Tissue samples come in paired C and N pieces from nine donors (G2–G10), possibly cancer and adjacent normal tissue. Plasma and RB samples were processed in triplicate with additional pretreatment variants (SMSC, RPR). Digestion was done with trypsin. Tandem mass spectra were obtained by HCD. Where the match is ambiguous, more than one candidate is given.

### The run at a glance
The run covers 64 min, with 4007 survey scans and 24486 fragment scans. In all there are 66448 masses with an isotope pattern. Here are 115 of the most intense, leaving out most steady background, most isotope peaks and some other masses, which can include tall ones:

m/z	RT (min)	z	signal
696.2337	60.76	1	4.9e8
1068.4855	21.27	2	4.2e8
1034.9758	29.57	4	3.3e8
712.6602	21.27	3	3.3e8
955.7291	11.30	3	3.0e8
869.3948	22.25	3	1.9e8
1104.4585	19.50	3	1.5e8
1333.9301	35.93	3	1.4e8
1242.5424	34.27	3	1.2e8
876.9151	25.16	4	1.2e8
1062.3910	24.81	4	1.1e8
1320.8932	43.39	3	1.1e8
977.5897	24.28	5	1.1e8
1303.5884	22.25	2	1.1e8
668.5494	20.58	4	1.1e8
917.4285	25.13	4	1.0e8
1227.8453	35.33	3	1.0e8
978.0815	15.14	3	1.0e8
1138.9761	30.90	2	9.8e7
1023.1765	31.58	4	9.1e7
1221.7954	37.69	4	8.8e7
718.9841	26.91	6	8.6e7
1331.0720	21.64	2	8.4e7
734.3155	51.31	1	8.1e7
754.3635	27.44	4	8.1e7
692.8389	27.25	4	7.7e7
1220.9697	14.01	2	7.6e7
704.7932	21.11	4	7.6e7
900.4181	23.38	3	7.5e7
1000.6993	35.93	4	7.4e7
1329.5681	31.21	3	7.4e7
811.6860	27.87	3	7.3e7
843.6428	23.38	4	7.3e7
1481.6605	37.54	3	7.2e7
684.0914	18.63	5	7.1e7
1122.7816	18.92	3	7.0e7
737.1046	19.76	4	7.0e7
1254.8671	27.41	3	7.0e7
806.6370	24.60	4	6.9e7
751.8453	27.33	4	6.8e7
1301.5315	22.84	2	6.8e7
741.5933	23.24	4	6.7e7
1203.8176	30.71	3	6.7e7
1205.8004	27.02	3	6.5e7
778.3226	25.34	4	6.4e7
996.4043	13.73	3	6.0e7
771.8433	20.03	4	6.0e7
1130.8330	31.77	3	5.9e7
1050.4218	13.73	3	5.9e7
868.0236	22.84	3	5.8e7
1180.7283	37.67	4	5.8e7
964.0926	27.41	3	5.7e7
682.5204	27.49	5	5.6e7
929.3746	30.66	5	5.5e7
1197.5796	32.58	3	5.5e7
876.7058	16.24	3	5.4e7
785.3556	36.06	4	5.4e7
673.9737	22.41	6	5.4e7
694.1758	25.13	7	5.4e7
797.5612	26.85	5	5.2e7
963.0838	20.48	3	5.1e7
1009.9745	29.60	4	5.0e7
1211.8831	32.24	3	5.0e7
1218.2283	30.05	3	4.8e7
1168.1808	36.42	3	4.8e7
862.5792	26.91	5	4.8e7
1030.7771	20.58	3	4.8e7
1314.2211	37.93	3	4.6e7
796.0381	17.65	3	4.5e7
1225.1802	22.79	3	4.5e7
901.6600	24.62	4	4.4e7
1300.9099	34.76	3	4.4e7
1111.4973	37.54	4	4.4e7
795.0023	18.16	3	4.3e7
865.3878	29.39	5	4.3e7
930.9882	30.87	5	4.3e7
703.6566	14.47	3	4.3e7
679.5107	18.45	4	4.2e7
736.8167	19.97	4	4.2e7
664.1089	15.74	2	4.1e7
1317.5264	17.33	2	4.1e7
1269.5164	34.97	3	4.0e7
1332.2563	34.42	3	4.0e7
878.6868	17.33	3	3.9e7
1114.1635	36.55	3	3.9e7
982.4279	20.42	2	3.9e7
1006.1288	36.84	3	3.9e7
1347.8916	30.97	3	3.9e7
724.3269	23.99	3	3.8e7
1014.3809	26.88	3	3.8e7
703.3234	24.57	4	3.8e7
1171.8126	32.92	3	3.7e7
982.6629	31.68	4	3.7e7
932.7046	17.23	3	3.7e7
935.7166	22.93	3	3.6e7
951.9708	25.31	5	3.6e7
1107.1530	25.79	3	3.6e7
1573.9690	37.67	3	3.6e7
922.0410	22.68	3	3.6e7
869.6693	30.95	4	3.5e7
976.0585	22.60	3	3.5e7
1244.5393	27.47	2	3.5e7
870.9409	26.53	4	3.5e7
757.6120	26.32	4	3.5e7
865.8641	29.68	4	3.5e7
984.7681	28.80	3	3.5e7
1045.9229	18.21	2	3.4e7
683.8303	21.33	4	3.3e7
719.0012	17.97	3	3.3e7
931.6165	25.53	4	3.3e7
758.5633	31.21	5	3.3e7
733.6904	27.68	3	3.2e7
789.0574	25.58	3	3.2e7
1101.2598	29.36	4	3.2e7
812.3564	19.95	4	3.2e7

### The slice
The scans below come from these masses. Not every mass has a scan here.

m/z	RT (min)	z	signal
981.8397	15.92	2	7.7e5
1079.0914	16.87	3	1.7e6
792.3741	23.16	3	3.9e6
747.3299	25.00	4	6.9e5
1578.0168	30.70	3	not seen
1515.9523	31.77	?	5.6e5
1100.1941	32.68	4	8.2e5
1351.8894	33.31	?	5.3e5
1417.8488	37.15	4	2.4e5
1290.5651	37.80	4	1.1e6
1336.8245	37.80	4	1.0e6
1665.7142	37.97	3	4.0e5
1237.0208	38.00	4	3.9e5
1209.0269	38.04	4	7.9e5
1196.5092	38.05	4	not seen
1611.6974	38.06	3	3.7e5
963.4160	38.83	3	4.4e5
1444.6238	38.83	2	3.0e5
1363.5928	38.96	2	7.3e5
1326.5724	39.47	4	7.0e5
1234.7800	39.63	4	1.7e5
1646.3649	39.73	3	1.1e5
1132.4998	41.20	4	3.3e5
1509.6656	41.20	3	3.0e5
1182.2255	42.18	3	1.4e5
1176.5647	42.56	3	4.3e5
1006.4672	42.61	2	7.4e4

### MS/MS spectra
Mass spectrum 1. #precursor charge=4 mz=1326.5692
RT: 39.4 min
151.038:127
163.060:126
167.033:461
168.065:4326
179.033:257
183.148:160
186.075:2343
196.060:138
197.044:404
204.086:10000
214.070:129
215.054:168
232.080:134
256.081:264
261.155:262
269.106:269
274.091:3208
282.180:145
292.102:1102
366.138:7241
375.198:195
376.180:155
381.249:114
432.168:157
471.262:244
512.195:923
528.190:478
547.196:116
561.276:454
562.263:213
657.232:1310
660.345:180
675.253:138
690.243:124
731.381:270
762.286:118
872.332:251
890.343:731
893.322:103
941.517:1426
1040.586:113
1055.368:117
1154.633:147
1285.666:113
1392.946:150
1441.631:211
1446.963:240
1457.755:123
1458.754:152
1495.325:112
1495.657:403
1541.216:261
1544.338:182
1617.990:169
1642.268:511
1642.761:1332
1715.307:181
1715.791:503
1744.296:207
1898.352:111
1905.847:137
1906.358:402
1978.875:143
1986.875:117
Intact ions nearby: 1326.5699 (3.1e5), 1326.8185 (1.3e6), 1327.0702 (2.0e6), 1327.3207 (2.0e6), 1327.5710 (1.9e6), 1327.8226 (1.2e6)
Top hit: MHYDQSQPPYYN(+2221.79)VTAMNVPIAVWNGGK picked at isotope +1 [very likely]
Peak annotations:
| m/z | ion |
|---|---|
| 168.065 | HexNAc-2H2O |
| 186.075 | HexNAc-H2O |
| 204.086 | HexNAc |
| 261.155 | y3 |
| 269.106 | b2 |
| 274.091 | NeuAc-H2O |
| 282.180 | int PIA |
| 292.102 | NeuAc |
| 366.138 | HexHexNAc |
| 375.198 | y4 |
| 381.249 | int VPIA |
| 432.168 | b3 |
| 471.262 | y9++ |
| 512.195 | HexHexNAcFuc |
| 528.190 | Hex2HexNAc |
| 547.196 | b4 |
| 561.276 | y5 |
| 657.232 | HexHexNAcNeuAc |
| 660.345 | y6 |
| 675.253 | b5 |
| 731.381 | y7 |
| 762.286 | b6 |
| 872.332 | b7-H2O |
| 890.343 | b7 |
| 941.517 | y9 |
| 1040.586 | y10 |
| 1154.633 | y11 |
| 1285.666 | y12 |
| 1457.755 | y14 |
| 1458.754 | y14 13C |
| 1642.268 | Y1++ |
| 1642.761 | Y1++ 13C |
| 1905.847 | Y4++ |
| 1906.358 | Y4++ 13C |
| 1986.875 | Y5++ |

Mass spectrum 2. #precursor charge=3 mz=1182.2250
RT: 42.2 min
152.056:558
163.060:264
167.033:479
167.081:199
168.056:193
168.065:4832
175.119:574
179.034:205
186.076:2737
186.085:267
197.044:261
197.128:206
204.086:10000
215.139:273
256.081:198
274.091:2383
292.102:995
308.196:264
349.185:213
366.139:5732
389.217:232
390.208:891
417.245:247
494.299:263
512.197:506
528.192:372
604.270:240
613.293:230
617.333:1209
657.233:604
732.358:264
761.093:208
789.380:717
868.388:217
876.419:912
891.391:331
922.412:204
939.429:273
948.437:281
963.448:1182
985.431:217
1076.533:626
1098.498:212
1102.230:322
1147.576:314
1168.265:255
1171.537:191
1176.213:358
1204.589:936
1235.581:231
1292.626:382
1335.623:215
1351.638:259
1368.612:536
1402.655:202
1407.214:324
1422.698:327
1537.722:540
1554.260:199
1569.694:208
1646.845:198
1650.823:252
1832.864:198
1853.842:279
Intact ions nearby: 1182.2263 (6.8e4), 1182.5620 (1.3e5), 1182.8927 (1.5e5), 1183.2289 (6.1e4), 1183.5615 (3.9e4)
Top hit: M(+15.99)TGGLQTYASDQVQNNGLIDAFGALSSGN(+0.98)GAVSQR [near certain]
Peak annotations:
| m/z | ion |
|---|---|
| 175.119 | y1 |
| 389.217 | int FGAL |
| 390.208 | y3 |
| 604.270 | b6 |
| 617.333 | y6 |
| 732.358 | y7 |
| 789.380 | y8 |
| 868.388 | b8 |
| 876.419 | y9 |
| 939.429 | b9 |
| 963.448 | y10 |
| 1076.533 | y11 |
| 1147.576 | y12 |
| 1176.213 | precursor-H2O+++ |
| 1204.589 | y13 |
| 1368.612 | b13 |
| 1422.698 | y15 |
| 1537.722 | y16 |
| 1650.823 | y17 |

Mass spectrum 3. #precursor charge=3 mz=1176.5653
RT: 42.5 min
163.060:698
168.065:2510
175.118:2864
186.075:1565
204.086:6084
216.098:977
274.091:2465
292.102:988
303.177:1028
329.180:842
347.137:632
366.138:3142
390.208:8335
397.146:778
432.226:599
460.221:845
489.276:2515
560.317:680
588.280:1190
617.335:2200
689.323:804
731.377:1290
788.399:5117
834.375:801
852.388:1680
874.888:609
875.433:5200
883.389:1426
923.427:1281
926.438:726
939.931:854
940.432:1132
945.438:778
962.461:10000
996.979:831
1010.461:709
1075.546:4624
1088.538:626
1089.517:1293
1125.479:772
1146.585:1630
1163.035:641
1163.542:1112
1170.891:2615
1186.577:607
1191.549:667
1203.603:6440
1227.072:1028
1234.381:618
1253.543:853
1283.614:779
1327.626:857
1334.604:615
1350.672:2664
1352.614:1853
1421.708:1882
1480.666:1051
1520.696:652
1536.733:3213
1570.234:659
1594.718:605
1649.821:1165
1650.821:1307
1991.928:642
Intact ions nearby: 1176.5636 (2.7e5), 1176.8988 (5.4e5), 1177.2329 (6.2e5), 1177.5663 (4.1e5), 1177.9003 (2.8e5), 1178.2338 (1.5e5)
Relative to scan 2, this peptide measures about 16.98 Da lighter. Shared peaks include that scan's y1, y3 and y6.
Top hit: MTGGLQTYASDQVQNNGLIDAFGALSSGNGAVSQR [near certain]
Peak annotations:
| m/z | ion |
|---|---|
| 175.118 | y1 |
| 216.098 | int SQ |
| 303.177 | y2 |
| 329.180 | int TGGL |
| 347.137 | b4 |
| 390.208 | y3 |
| 432.226 | a5 |
| 460.221 | b5 |
| 489.276 | y4 |
| 560.317 | y5 |
| 588.280 | b6 |
| 617.335 | y6 |
| 689.323 | b7 |
| 731.377 | y7 |
| 788.399 | y8 |
| 834.375 | b8-H2O |
| 852.388 | b8 |
| 875.433 | y9 |
| 923.427 | b9 |
| 945.438 | y10-NH3 |
| 962.461 | y10 |
| 1010.461 | b10 |
| 1075.546 | y11 |
| 1088.538 | y22++ |
| 1125.479 | b11 |
| 1146.585 | y12 |
| 1170.891 | precursor-NH3+++ |
| 1186.577 | y13-NH3 |
| 1203.603 | y13 |
| 1253.543 | b12 |
| 1334.604 | b13-H2O |
| 1350.672 | y14 |
| 1352.614 | b13 |
| 1421.708 | y15 |
| 1480.666 | b14 |
| 1536.733 | y16 |
| 1594.718 | b15 |
| 1649.821 | y17 |
| 1650.821 | y17 13C |
| 1991.928 | b19 |

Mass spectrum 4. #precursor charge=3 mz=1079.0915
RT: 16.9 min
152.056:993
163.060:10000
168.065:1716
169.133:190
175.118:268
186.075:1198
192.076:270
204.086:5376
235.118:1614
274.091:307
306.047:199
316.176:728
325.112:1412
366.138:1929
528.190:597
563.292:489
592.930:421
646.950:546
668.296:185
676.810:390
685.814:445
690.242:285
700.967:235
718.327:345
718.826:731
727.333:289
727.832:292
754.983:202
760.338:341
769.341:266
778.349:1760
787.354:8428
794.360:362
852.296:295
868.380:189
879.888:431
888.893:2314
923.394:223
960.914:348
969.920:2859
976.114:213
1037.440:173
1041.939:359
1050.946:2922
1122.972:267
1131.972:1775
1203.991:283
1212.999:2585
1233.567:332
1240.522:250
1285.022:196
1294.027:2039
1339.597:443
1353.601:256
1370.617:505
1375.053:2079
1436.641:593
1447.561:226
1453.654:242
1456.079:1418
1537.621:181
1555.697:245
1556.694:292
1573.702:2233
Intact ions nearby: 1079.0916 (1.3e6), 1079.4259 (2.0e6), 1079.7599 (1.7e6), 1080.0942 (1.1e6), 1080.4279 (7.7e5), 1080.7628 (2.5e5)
Top hit: HPVNEC(+57.02)APYQR plus an N-glycan near 1865 Da; its composition is open [very likely]
Peak annotations:
| m/z | ion |
|---|---|
| 168.065 | HexNAc-2H2O |
| 175.118 | y1 |
| 186.075 | HexNAc-H2O |
| 204.086 | HexNAc |
| 235.118 | b2 |
| 316.176 | b3-H2O |
| 366.138 | HexHexNAc |
| 528.190 | Hex2HexNAc |
| 563.292 | y4 |
| 592.930 | Y2+++ |
| 646.950 | Y3+++ |
| 685.814 | Y0++ |
| 700.967 | Y4+++ |
| 754.983 | Y5+++ |
| 787.354 | Y1++ |
| 794.360 | y6 |
| 888.893 | Y2++ |
| 923.394 | y7 |
| 969.920 | Y3++ |
| 1037.440 | y8 |
| 1050.946 | Y4++ |
| 1131.972 | Y5++ |
| 1233.567 | y10 |
| 1370.617 | Y0 |
| 1573.702 | Y1 |

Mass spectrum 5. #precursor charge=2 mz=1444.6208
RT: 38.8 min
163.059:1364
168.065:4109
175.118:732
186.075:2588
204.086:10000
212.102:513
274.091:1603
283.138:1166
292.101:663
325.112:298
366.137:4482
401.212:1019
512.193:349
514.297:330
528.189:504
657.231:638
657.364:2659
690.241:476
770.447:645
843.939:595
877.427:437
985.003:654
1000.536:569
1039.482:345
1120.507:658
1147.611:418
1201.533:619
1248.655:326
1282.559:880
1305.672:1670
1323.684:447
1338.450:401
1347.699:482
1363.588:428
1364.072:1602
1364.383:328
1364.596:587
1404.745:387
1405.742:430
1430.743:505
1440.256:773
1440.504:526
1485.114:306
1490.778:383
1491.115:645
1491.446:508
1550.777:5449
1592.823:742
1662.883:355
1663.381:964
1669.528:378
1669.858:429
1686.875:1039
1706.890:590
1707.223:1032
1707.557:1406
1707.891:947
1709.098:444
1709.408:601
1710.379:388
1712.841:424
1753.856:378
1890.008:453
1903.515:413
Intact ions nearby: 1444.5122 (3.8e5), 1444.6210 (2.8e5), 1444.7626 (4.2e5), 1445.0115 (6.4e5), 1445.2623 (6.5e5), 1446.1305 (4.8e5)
Top hit: FVNWSSLLPER with an N-glycan of about 1541 Da, composition not settled [very likely]
Peak annotations:
| m/z | ion |
|---|---|
| 168.065 | HexNAc-2H2O |
| 175.118 | y1 |
| 186.075 | HexNAc-H2O |
| 204.086 | HexNAc |
| 366.137 | HexHexNAc |
| 401.212 | y3 |
| 514.297 | y4 |
| 528.189 | Hex2HexNAc |
| 877.427 | Y2++ |
| 1039.482 | Y4++ |
| 1120.507 | Y5++ |
| 1347.699 | Y0 |
| 1550.777 | Y1 |
| 1753.856 | Y2 |

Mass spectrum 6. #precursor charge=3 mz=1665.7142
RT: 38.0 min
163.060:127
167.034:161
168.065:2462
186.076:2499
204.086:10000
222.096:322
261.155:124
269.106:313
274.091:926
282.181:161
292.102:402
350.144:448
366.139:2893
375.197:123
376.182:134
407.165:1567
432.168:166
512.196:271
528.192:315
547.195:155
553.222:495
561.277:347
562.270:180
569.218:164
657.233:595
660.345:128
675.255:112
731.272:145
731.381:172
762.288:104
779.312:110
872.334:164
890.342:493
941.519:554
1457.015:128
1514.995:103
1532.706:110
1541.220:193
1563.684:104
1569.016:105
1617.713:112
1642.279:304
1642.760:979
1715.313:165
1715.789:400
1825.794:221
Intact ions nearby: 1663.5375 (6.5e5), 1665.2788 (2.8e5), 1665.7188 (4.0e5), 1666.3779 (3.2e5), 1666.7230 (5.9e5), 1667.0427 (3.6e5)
Top hit: not identified

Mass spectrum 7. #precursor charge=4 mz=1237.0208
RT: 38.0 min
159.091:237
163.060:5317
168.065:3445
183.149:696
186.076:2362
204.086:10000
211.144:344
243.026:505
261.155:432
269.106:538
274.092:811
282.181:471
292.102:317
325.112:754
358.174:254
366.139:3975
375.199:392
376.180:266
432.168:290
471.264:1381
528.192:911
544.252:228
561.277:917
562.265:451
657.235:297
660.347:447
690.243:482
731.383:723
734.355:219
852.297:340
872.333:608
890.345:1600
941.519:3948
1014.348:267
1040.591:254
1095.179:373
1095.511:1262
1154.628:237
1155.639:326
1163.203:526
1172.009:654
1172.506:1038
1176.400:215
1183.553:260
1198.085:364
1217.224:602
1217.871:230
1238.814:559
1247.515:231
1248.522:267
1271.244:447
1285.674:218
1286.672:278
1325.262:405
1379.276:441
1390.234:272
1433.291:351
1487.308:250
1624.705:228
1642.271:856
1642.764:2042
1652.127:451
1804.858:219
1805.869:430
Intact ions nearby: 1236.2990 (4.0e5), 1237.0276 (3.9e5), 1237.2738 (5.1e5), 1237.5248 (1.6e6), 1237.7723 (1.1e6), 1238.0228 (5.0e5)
Top hit: no peptide assigned

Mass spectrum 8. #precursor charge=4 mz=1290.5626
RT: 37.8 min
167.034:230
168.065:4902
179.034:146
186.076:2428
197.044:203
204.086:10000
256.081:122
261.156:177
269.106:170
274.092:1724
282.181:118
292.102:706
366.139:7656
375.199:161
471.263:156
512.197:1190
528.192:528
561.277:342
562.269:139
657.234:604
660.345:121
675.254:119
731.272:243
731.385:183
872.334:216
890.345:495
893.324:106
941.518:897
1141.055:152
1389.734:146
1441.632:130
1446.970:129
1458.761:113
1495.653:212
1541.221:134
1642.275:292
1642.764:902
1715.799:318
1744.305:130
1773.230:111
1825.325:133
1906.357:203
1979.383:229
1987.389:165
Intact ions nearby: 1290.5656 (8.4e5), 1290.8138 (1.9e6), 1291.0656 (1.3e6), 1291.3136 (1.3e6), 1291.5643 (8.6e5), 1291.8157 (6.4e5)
Top hit: none found

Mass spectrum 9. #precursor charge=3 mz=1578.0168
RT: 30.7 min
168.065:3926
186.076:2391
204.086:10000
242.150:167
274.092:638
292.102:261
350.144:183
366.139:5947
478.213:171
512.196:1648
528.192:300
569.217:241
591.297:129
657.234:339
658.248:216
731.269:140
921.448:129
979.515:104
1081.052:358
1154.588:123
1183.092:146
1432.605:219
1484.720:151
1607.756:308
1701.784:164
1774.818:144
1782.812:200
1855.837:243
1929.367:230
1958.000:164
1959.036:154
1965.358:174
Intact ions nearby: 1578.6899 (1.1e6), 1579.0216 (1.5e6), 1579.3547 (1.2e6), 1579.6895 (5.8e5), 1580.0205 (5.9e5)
Top hit: LQLQALQQNGSSVLSEDK, glycosylated (about 2774 Da of glycan, composition uncertain) [very likely]
Peak annotations:
| m/z | ion |
|---|---|
| 168.065 | HexNAc-2H2O |
| 186.076 | HexNAc-H2O |
| 204.086 | HexNAc |
| 242.150 | b2 |
| 274.092 | NeuAc-H2O |
| 292.102 | NeuAc |
| 366.139 | HexHexNAc |
| 478.213 | y4 |
| 512.196 | HexHexNAcFuc |
| 528.192 | Hex2HexNAc |
| 591.297 | y5 |
| 657.234 | HexHexNAcNeuAc |
| 921.448 | y9 |
| 979.515 | Y0++ |
| 1081.052 | Y1++ |
| 1958.000 | Y0 |

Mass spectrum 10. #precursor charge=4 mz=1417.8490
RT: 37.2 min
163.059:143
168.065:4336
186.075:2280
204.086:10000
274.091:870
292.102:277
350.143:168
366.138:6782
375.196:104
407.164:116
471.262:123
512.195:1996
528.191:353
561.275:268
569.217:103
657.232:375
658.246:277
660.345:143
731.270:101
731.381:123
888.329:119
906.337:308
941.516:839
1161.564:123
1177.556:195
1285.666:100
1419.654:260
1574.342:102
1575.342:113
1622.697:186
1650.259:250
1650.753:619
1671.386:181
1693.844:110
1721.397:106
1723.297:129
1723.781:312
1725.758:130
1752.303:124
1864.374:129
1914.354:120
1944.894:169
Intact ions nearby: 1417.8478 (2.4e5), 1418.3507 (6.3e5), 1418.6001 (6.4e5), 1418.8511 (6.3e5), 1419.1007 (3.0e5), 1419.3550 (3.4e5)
Top hit: unassigned

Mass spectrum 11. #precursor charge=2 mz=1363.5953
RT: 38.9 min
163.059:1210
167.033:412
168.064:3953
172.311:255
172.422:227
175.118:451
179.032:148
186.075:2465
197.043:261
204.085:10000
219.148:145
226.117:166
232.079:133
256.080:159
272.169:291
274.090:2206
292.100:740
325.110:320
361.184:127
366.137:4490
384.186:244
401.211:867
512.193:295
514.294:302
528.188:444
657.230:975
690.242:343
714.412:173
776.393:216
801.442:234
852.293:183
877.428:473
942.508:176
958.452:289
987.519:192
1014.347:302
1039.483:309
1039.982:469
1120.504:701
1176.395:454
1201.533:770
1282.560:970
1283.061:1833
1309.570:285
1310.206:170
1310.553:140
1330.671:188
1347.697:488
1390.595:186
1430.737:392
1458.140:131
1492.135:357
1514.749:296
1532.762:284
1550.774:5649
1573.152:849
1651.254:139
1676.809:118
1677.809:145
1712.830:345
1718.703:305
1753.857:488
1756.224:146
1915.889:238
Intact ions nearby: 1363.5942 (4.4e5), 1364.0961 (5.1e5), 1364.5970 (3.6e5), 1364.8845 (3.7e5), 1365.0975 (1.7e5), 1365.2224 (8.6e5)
Top hit: FVNWSSLLPER with an N-glycan of about 1378 Da, composition not settled [very likely]
Peak annotations:
| m/z | ion |
|---|---|
| 168.064 | HexNAc-2H2O |
| 175.118 | y1 |
| 186.075 | HexNAc-H2O |
| 204.085 | HexNAc |
| 219.148 | a2 |
| 361.184 | b3 |
| 366.137 | HexHexNAc |
| 384.186 | y3-NH3 |
| 401.211 | y3 |
| 514.294 | y4 |
| 528.188 | Hex2HexNAc |
| 714.412 | y6 |
| 801.442 | y7 |
| 877.428 | Y2++ |
| 958.452 | Y3++ |
| 987.519 | y8 |
| 1039.483 | Y4++ |
| 1039.982 | Y4++ 13C |
| 1120.504 | Y5++ |
| 1347.697 | Y0 |
| 1550.774 | Y1 |
| 1753.857 | Y2 |
| 1915.889 | Y3 |

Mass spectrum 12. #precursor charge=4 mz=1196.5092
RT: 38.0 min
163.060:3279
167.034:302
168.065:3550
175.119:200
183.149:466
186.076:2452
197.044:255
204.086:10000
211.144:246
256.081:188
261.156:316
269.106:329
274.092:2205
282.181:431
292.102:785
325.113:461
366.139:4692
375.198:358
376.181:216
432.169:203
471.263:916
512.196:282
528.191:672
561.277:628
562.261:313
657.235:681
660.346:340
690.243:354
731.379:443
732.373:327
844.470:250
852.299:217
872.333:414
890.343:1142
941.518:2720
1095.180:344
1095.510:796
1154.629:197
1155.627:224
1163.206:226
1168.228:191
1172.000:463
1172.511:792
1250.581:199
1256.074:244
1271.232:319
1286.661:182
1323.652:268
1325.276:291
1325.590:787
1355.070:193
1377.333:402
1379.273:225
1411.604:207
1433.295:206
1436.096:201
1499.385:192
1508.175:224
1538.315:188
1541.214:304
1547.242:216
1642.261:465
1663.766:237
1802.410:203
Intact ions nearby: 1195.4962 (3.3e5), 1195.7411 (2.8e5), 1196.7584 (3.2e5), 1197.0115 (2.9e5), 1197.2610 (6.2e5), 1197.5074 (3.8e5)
Top hit: unknown

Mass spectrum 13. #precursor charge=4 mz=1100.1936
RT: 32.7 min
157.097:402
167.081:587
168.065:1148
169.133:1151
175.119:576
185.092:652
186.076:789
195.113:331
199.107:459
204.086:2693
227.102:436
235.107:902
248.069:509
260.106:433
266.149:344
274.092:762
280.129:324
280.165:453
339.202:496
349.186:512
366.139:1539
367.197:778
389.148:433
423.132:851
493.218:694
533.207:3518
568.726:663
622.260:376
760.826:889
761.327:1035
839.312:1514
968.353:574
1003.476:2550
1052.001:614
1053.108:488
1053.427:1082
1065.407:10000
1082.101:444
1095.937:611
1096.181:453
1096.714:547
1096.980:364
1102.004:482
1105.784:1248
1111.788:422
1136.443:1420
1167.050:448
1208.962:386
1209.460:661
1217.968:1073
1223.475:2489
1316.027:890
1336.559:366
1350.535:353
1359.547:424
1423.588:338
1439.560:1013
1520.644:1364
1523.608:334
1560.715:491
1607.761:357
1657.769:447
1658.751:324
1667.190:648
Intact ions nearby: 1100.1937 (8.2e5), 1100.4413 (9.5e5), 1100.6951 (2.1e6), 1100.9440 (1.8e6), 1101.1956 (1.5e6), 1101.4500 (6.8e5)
Top hit: DFC(+57.02)PLQC(+57.02)PAHSHYELC(+57.02)GDSC(+57.02)PVSC(+57.02)PSLSAPEGC(+57.02)ESAC(+57.02)R [very likely]
Peak annotations:
| m/z | ion |
|---|---|
| 157.097 | int PS-CO |
| 167.081 | int PS-H2O |
| 175.119 | y1 |
| 185.092 | int PS |
| 199.107 | int PE-CO |
| 227.102 | int PE |
| 235.107 | a2 |
| 248.069 | int SC(+57.02) |
| 339.202 | int PLQ |
| 423.132 | b3 |
| 493.218 | y4 |
| 533.207 | y9++ |
| 568.726 | y10++ |
| 622.260 | y5 |
| 760.826 | y14++ |
| 761.327 | b6 |
| 839.312 | y7 |
| 968.353 | y8 |
| 1053.427 | y19-H2O++ |
| 1065.407 | y9 |
| 1095.937 | precursor-NH3++++ |
| 1096.181 | precursor-NH3++++ 13C |
| 1111.788 | b29+++ |
| 1136.443 | y10 |
| 1208.962 | b20-H2O++ |
| 1209.460 | b20-H2O++ 13C |
| 1217.968 | b20++ |
| 1223.475 | y11 |
| 1316.027 | b22++ |
| 1336.559 | y12 |
| 1350.535 | b23-H2O++ |
| 1359.547 | b23++ |
| 1423.588 | y13 |
| 1439.560 | b24++ |
| 1520.644 | y14 |
| 1667.190 | b29++ |

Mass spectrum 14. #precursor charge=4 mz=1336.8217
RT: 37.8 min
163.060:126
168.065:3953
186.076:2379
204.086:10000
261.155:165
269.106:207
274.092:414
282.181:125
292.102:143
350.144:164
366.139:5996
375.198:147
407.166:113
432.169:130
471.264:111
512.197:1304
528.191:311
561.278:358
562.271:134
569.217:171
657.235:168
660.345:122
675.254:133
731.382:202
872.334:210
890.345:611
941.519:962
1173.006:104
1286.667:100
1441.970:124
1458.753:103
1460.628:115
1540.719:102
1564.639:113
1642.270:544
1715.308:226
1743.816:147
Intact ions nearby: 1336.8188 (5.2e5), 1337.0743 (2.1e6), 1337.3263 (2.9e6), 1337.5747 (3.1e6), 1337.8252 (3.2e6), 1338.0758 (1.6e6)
Top hit: MHYDQSQPPYYN(+2262.81)VTAMNVPIAVWNGGK picked at isotope +1 [very likely]
Peak annotations:
| m/z | ion |
|---|---|
| 168.065 | HexNAc-2H2O |
| 186.076 | HexNAc-H2O |
| 204.086 | HexNAc |
| 261.155 | y3 |
| 269.106 | b2 |
| 274.092 | NeuAc-H2O |
| 282.181 | int PIA |
| 292.102 | NeuAc |
| 366.139 | HexHexNAc |
| 375.198 | y4 |
| 432.169 | b3 |
| 471.264 | y9++ |
| 512.197 | HexHexNAcFuc |
| 528.191 | Hex2HexNAc |
| 561.278 | y5 |
| 657.235 | HexHexNAcNeuAc |
| 660.345 | y6 |
| 675.254 | b5 |
| 731.382 | y7 |
| 872.334 | b7-H2O |
| 890.345 | b7 |
| 941.519 | y9 |
| 1540.719 | Y0++ |
| 1642.270 | Y1++ |

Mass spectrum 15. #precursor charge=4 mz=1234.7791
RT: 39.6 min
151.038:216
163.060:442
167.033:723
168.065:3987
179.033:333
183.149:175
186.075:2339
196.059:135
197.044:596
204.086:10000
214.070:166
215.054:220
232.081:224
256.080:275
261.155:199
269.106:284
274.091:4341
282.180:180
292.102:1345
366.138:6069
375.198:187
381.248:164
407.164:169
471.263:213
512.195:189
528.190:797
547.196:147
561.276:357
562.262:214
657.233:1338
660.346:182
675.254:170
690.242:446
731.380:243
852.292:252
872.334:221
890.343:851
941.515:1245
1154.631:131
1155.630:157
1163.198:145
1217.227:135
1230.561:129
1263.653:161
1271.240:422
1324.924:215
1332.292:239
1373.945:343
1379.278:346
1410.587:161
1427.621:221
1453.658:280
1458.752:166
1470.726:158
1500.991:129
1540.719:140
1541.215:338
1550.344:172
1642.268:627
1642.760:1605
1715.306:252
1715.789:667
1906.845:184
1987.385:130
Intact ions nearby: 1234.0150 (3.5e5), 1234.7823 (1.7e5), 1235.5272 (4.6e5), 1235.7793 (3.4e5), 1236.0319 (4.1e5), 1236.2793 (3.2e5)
Top hit: no peptide assigned

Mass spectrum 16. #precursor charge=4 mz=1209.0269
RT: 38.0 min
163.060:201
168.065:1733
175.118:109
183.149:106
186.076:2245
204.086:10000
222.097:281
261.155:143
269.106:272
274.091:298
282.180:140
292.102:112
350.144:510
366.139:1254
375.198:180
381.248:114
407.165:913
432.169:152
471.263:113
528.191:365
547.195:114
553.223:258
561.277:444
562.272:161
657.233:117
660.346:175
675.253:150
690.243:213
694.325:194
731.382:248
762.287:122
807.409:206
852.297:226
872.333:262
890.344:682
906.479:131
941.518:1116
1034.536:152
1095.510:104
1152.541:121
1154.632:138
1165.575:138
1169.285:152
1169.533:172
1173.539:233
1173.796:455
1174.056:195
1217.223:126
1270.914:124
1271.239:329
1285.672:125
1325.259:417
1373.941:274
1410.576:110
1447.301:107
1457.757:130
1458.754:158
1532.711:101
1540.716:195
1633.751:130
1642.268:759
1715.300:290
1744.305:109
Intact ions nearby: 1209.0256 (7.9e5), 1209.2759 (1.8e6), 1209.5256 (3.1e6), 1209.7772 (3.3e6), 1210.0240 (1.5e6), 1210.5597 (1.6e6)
Top hit: MHYDQSQPPYYNVTAMNVPIAVWNGGK plus an N-glycan near 1753 Da; its composition is open [very likely]
Peak annotations:
| m/z | ion |
|---|---|
| 168.065 | HexNAc-2H2O |
| 186.076 | HexNAc-H2O |
| 204.086 | HexNAc |
| 261.155 | y3 |
| 269.106 | b2 |
| 282.180 | int PIA |
| 366.139 | HexHexNAc |
| 375.198 | y4 |
| 381.248 | int VPIA |
| 432.169 | b3 |
| 471.263 | y9++ |
| 528.191 | Hex2HexNAc |
| 547.195 | b4 |
| 561.277 | y5 |
| 660.346 | y6 |
| 675.253 | b5 |
| 731.382 | y7 |
| 762.287 | b6 |
| 872.333 | b7-H2O |
| 890.344 | b7 |
| 941.518 | y9 |
| 1154.632 | y11 |
| 1270.914 | Y4+++ |
| 1271.239 | Y4+++ 13C |
| 1285.672 | y12 |
| 1410.576 | b11 |
| 1457.757 | y14 |
| 1458.754 | y14 13C |
| 1540.716 | Y0++ |
| 1642.268 | Y1++ |
| 1715.300 | Y1+Fuc++ |

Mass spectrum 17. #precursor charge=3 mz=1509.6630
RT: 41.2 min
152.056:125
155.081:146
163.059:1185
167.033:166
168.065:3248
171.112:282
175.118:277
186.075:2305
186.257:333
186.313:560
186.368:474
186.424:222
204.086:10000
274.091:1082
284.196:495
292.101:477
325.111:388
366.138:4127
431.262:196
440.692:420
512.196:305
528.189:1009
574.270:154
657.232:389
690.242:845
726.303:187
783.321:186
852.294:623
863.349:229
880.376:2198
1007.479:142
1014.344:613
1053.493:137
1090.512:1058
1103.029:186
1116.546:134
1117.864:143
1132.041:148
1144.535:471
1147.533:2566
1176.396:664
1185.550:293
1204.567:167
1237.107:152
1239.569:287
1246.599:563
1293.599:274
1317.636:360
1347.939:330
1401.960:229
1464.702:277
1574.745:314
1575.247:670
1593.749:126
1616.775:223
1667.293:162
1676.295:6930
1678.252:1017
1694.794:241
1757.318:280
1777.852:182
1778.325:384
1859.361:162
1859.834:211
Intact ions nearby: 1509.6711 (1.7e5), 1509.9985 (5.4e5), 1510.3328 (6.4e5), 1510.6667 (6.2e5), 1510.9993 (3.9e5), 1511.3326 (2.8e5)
Top hit: AVIFFGDQEHPNVTEFAVGPLPGPC(+57.02)YMR plus an N-glycan near 1378 Da; its composition is open [very likely]
Peak annotations:
| m/z | ion |
|---|---|
| 155.081 | int GP |
| 168.065 | HexNAc-2H2O |
| 171.112 | b2 |
| 175.118 | y1 |
| 186.075 | HexNAc-H2O |
| 204.086 | HexNAc |
| 284.196 | b3 |
| 366.138 | HexHexNAc |
| 431.262 | b4 |
| 440.692 | y7++ |
| 528.189 | Hex2HexNAc |
| 574.270 | y10++ |
| 726.303 | y5 |
| 783.321 | y6 |
| 863.349 | y7-NH3 |
| 880.376 | y7 |
| 1007.479 | b9 |
| 1090.512 | y9 |
| 1116.546 | a10 |
| 1117.864 | Y1+++ |
| 1144.535 | b10 |
| 1147.533 | y10 |
| 1185.550 | Y2+++ |
| 1239.569 | Y3+++ |
| 1246.599 | y11 |
| 1317.636 | y12 |
| 1464.702 | y13 |
| 1574.745 | Y0++ |
| 1575.247 | Y0++ 13C |
| 1593.749 | y14 |
| 1676.295 | Y1++ |
| 1694.794 | y15 |

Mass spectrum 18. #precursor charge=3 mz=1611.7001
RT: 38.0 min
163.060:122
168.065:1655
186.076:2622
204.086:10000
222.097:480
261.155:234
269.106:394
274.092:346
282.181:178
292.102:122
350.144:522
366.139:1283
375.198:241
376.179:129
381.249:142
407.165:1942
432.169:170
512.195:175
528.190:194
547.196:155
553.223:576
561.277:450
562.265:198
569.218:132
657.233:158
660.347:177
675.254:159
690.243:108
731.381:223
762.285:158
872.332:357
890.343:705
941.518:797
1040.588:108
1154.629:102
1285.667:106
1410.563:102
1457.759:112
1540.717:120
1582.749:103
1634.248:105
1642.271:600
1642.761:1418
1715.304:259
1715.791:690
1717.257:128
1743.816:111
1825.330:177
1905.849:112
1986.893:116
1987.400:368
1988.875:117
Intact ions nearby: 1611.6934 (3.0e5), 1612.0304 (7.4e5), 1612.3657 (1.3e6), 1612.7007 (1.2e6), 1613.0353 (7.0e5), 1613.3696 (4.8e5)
Top hit: MHYDQSQPPYYNVTAMNVPIAVWNGGK plus an N-glycan near 1753 Da; its composition is open [very likely]
Peak annotations:
| m/z | ion |
|---|---|
| 168.065 | HexNAc-2H2O |
| 186.076 | HexNAc-H2O |
| 204.086 | HexNAc |
| 261.155 | y3 |
| 269.106 | b2 |
| 282.181 | int PIA |
| 366.139 | HexHexNAc |
| 375.198 | y4 |
| 381.249 | int VPIA |
| 432.169 | b3 |
| 512.195 | HexHexNAcFuc |
| 528.190 | Hex2HexNAc |
| 547.196 | b4 |
| 561.277 | y5 |
| 660.347 | y6 |
| 675.254 | b5 |
| 731.381 | y7 |
| 762.285 | b6 |
| 872.332 | b7-H2O |
| 890.343 | b7 |
| 941.518 | y9 |
| 1040.588 | y10 |
| 1154.629 | y11 |
| 1285.667 | y12 |
| 1410.563 | b11 |
| 1457.759 | y14 |
| 1540.717 | Y0++ |
| 1642.271 | Y1++ |
| 1642.761 | Y1++ 13C |
| 1905.849 | Y4++ |
| 1986.893 | Y5++ |
| 1987.400 | Y5++ 13C |

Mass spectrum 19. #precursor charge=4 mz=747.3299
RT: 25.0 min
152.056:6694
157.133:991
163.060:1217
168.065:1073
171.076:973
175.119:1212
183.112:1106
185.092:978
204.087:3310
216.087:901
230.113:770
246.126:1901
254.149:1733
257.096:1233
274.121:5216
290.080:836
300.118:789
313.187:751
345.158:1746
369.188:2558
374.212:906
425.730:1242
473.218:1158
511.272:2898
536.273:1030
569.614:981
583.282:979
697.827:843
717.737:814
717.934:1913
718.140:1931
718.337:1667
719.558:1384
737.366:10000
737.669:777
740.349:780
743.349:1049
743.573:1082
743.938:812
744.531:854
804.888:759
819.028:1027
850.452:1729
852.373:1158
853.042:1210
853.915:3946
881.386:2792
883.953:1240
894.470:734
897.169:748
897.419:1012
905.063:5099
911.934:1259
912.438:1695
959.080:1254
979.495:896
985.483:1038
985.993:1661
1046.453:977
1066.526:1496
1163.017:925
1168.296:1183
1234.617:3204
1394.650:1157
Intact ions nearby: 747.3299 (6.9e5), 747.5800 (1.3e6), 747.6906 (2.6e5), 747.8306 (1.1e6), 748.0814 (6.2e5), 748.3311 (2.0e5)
Top hit: LC(+57.02)ASTEDC(+57.02)EVDPSKC(+57.02)PASELPEHQAR [near certain]
Peak annotations:
| m/z | ion |
|---|---|
| 175.119 | y1 |
| 185.092 | int PS |
| 246.126 | a2 |
| 274.121 | b2 |
| 290.080 | int C(+57.02)E |
| 300.118 | int DPS |
| 313.187 | int PSK |
| 345.158 | b3 |
| 369.188 | y6++ |
| 374.212 | y3 |
| 425.730 | y7++ |
| 473.218 | int PSKC(+57.02) |
| 511.272 | y4 |
| 569.614 | y15+++ |
| 697.827 | y12++ |
| 737.366 | y6 |
| 850.452 | y7 |
| 852.373 | y22+++ |
| 853.915 | y15++ |
| 881.386 | y23+++ |
| 905.063 | y24+++ |
| 979.495 | y8 |
| 1066.526 | y9 |
| 1163.017 | y20++ |
| 1234.617 | y11 |
| 1394.650 | y12 |

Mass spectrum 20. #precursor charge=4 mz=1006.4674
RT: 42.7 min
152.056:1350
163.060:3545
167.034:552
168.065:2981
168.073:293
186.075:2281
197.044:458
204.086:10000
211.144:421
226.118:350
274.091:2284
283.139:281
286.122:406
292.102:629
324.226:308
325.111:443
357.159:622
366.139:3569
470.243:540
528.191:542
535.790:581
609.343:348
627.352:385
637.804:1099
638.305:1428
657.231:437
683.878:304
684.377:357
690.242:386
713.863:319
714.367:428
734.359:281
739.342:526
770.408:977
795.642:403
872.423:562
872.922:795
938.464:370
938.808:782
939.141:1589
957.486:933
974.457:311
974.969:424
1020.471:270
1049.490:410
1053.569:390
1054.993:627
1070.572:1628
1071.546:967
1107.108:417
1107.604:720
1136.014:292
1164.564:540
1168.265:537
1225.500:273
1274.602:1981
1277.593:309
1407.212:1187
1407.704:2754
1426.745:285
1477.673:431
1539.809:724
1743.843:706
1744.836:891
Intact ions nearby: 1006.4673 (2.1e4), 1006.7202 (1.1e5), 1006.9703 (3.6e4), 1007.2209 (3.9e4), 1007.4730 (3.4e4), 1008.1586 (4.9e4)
Top hit: no peptide assigned

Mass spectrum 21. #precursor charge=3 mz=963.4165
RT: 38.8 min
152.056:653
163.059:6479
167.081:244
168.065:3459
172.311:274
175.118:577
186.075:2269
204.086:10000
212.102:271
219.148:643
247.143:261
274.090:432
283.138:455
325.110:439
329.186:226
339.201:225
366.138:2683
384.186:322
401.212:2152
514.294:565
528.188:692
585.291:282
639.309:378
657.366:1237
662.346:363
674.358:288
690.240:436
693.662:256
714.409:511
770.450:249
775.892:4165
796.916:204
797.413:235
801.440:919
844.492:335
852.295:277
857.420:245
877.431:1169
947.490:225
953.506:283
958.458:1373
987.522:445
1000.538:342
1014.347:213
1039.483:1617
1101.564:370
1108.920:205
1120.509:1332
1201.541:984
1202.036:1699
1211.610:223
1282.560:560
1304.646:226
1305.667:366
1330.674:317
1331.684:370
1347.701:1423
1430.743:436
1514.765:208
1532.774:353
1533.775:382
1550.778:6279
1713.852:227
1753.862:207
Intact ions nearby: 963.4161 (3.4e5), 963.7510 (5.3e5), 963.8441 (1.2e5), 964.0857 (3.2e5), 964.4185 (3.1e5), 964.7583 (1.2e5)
Top hit: FVNWSSLLPER carrying about 1541 Da of N-glycan of unsettled composition [very likely]
Peak annotations:
| m/z | ion |
|---|---|
| 168.065 | HexNAc-2H2O |
| 175.118 | y1 |
| 186.075 | HexNAc-H2O |
| 204.086 | HexNAc |
| 219.148 | a2 |
| 247.143 | b2 |
| 366.138 | HexHexNAc |
| 384.186 | y3-NH3 |
| 401.212 | y3 |
| 514.294 | y4 |
| 528.188 | Hex2HexNAc |
| 585.291 | Y2+++ |
| 639.309 | Y3+++ |
| 674.358 | Y0++ |
| 714.409 | y6 |
| 775.892 | Y1++ |
| 801.440 | y7 |
| 877.431 | Y2++ |
| 947.490 | b8 |
| 958.458 | Y3++ |
| 987.522 | y8 |
| 1039.483 | Y4++ |
| 1101.564 | y9 |
| 1120.509 | Y5++ |
| 1347.701 | Y0 |
| 1550.778 | Y1 |
| 1753.862 | Y2 |

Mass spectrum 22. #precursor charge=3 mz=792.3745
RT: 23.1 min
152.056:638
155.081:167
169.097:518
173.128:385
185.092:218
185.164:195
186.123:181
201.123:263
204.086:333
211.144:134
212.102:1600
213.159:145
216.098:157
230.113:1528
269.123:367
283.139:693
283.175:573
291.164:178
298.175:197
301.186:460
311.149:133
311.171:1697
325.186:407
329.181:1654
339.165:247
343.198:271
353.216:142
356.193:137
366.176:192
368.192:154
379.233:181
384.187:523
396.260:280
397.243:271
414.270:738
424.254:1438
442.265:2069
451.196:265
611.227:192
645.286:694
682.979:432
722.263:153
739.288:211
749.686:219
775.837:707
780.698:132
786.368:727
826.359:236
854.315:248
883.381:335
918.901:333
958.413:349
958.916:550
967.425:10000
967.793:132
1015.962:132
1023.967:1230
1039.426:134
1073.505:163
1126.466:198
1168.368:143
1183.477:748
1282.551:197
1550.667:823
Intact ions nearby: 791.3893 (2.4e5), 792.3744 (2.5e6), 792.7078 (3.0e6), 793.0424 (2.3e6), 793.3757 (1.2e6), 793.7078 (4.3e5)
Top hit: GATVLPANTPGNVGSGKDQC(+57.02)C(+57.02)SGK [near certain]
Peak annotations:
| m/z | ion |
|---|---|
| 155.081 | int PG |
| 169.097 | int PA |
| 173.128 | int TV-CO |
| 185.164 | int VL-CO |
| 186.123 | y2-H2O |
| 201.123 | int TV |
| 211.144 | int LP |
| 212.102 | b3-H2O |
| 213.159 | int VL |
| 216.098 | int NT |
| 230.113 | b3 |
| 269.123 | int PGN |
| 283.139 | int PAN |
| 291.164 | y3 |
| 301.186 | a4 |
| 311.171 | b4-H2O |
| 329.181 | b4 |
| 368.192 | int PGNV |
| 384.187 | int PANT |
| 414.270 | a5 |
| 424.254 | b5-H2O |
| 442.265 | b5 |
| 451.196 | y4 |
| 611.227 | y5 |
| 722.263 | y6-NH3 |
| 739.288 | y6 |
| 749.686 | y22+++ |
| 775.837 | y15++ |
| 786.368 | precursor-H2O+++ |
| 826.359 | y16++ |
| 854.315 | y7 |
| 883.381 | y17++ |
| 918.901 | y18++ |
| 958.413 | y19-H2O++ |
| 958.916 | y19-NH3++ |
| 967.425 | y19++ |
| 1023.967 | y20++ |
| 1039.426 | y9 |
| 1073.505 | y21++ |
| 1126.466 | y10 |
| 1183.477 | y11 |
| 1282.551 | y12 |
| 1550.667 | y15 |

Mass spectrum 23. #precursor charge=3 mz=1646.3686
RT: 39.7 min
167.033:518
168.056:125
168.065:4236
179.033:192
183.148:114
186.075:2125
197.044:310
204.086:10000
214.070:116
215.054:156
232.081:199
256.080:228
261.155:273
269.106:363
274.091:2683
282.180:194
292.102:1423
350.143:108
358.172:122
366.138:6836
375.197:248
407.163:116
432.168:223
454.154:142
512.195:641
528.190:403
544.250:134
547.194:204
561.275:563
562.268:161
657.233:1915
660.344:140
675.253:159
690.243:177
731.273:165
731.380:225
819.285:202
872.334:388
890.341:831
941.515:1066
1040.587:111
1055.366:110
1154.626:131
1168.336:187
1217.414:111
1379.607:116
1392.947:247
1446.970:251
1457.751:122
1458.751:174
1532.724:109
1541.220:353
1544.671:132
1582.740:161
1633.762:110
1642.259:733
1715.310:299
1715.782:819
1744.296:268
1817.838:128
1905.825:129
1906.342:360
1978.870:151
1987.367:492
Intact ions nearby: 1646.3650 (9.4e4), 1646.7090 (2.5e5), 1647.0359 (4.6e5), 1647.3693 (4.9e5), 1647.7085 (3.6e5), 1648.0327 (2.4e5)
Top hit: no confident match

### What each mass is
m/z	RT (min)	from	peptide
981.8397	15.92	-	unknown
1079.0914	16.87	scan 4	HPVNEC(+57.02)APYQR, glycosylated (about 1865 Da of glycan, composition uncertain)
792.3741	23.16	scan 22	GATVLPANTPGNVGSGKDQC(+57.02)C(+57.02)SGK
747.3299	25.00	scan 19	LC(+57.02)ASTEDC(+57.02)EVDPSKC(+57.02)PASELPEHQAR
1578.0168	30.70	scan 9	LQLQALQQNGSSVLSEDK plus an N-glycan near 2774 Da; its composition is open
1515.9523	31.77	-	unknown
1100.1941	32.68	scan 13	DFC(+57.02)PLQC(+57.02)PAHSHYELC(+57.02)GDSC(+57.02)PVSC(+57.02)PSLSAPEGC(+57.02)ESAC(+57.02)R
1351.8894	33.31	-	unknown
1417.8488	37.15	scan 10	unknown
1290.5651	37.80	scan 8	unknown
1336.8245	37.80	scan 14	MHYDQSQPPYYN(+2262.81)VTAMNVPIAVWNGGK picked at isotope +1
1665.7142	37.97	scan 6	unknown
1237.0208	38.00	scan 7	unknown
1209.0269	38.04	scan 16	MHYDQSQPPYYNVTAMNVPIAVWNGGK, glycosylated (about 1753 Da of glycan, composition uncertain)
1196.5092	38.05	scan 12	unknown
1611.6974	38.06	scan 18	MHYDQSQPPYYNVTAMNVPIAVWNGGK plus an N-glycan near 1753 Da; its composition is open
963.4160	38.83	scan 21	FVNWSSLLPER, glycosylated (about 1541 Da of glycan, composition uncertain)
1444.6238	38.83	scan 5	FVNWSSLLPER carrying about 1541 Da of N-glycan of unsettled composition
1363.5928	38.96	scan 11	FVNWSSLLPER with an N-glycan of about 1378 Da, composition not settled
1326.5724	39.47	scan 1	MHYDQSQPPYYN(+2221.79)VTAMNVPIAVWNGGK picked at isotope +1
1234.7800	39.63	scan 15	unknown
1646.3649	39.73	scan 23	unknown
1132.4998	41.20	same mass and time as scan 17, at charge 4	AVIFFGDQEHPNVTEFAVGPLPGPC(+57.02)YMR carrying about 1378 Da of N-glycan of unsettled composition
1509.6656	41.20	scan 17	AVIFFGDQEHPNVTEFAVGPLPGPC(+57.02)YMR, glycosylated (about 1378 Da of glycan, composition uncertain)
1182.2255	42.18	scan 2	M(+15.99)TGGLQTYASDQVQNNGLIDAFGALSSGN(+0.98)GAVSQR
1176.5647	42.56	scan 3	MTGGLQTYASDQVQNNGLIDAFGALSSGNGAVSQR
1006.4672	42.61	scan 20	unknown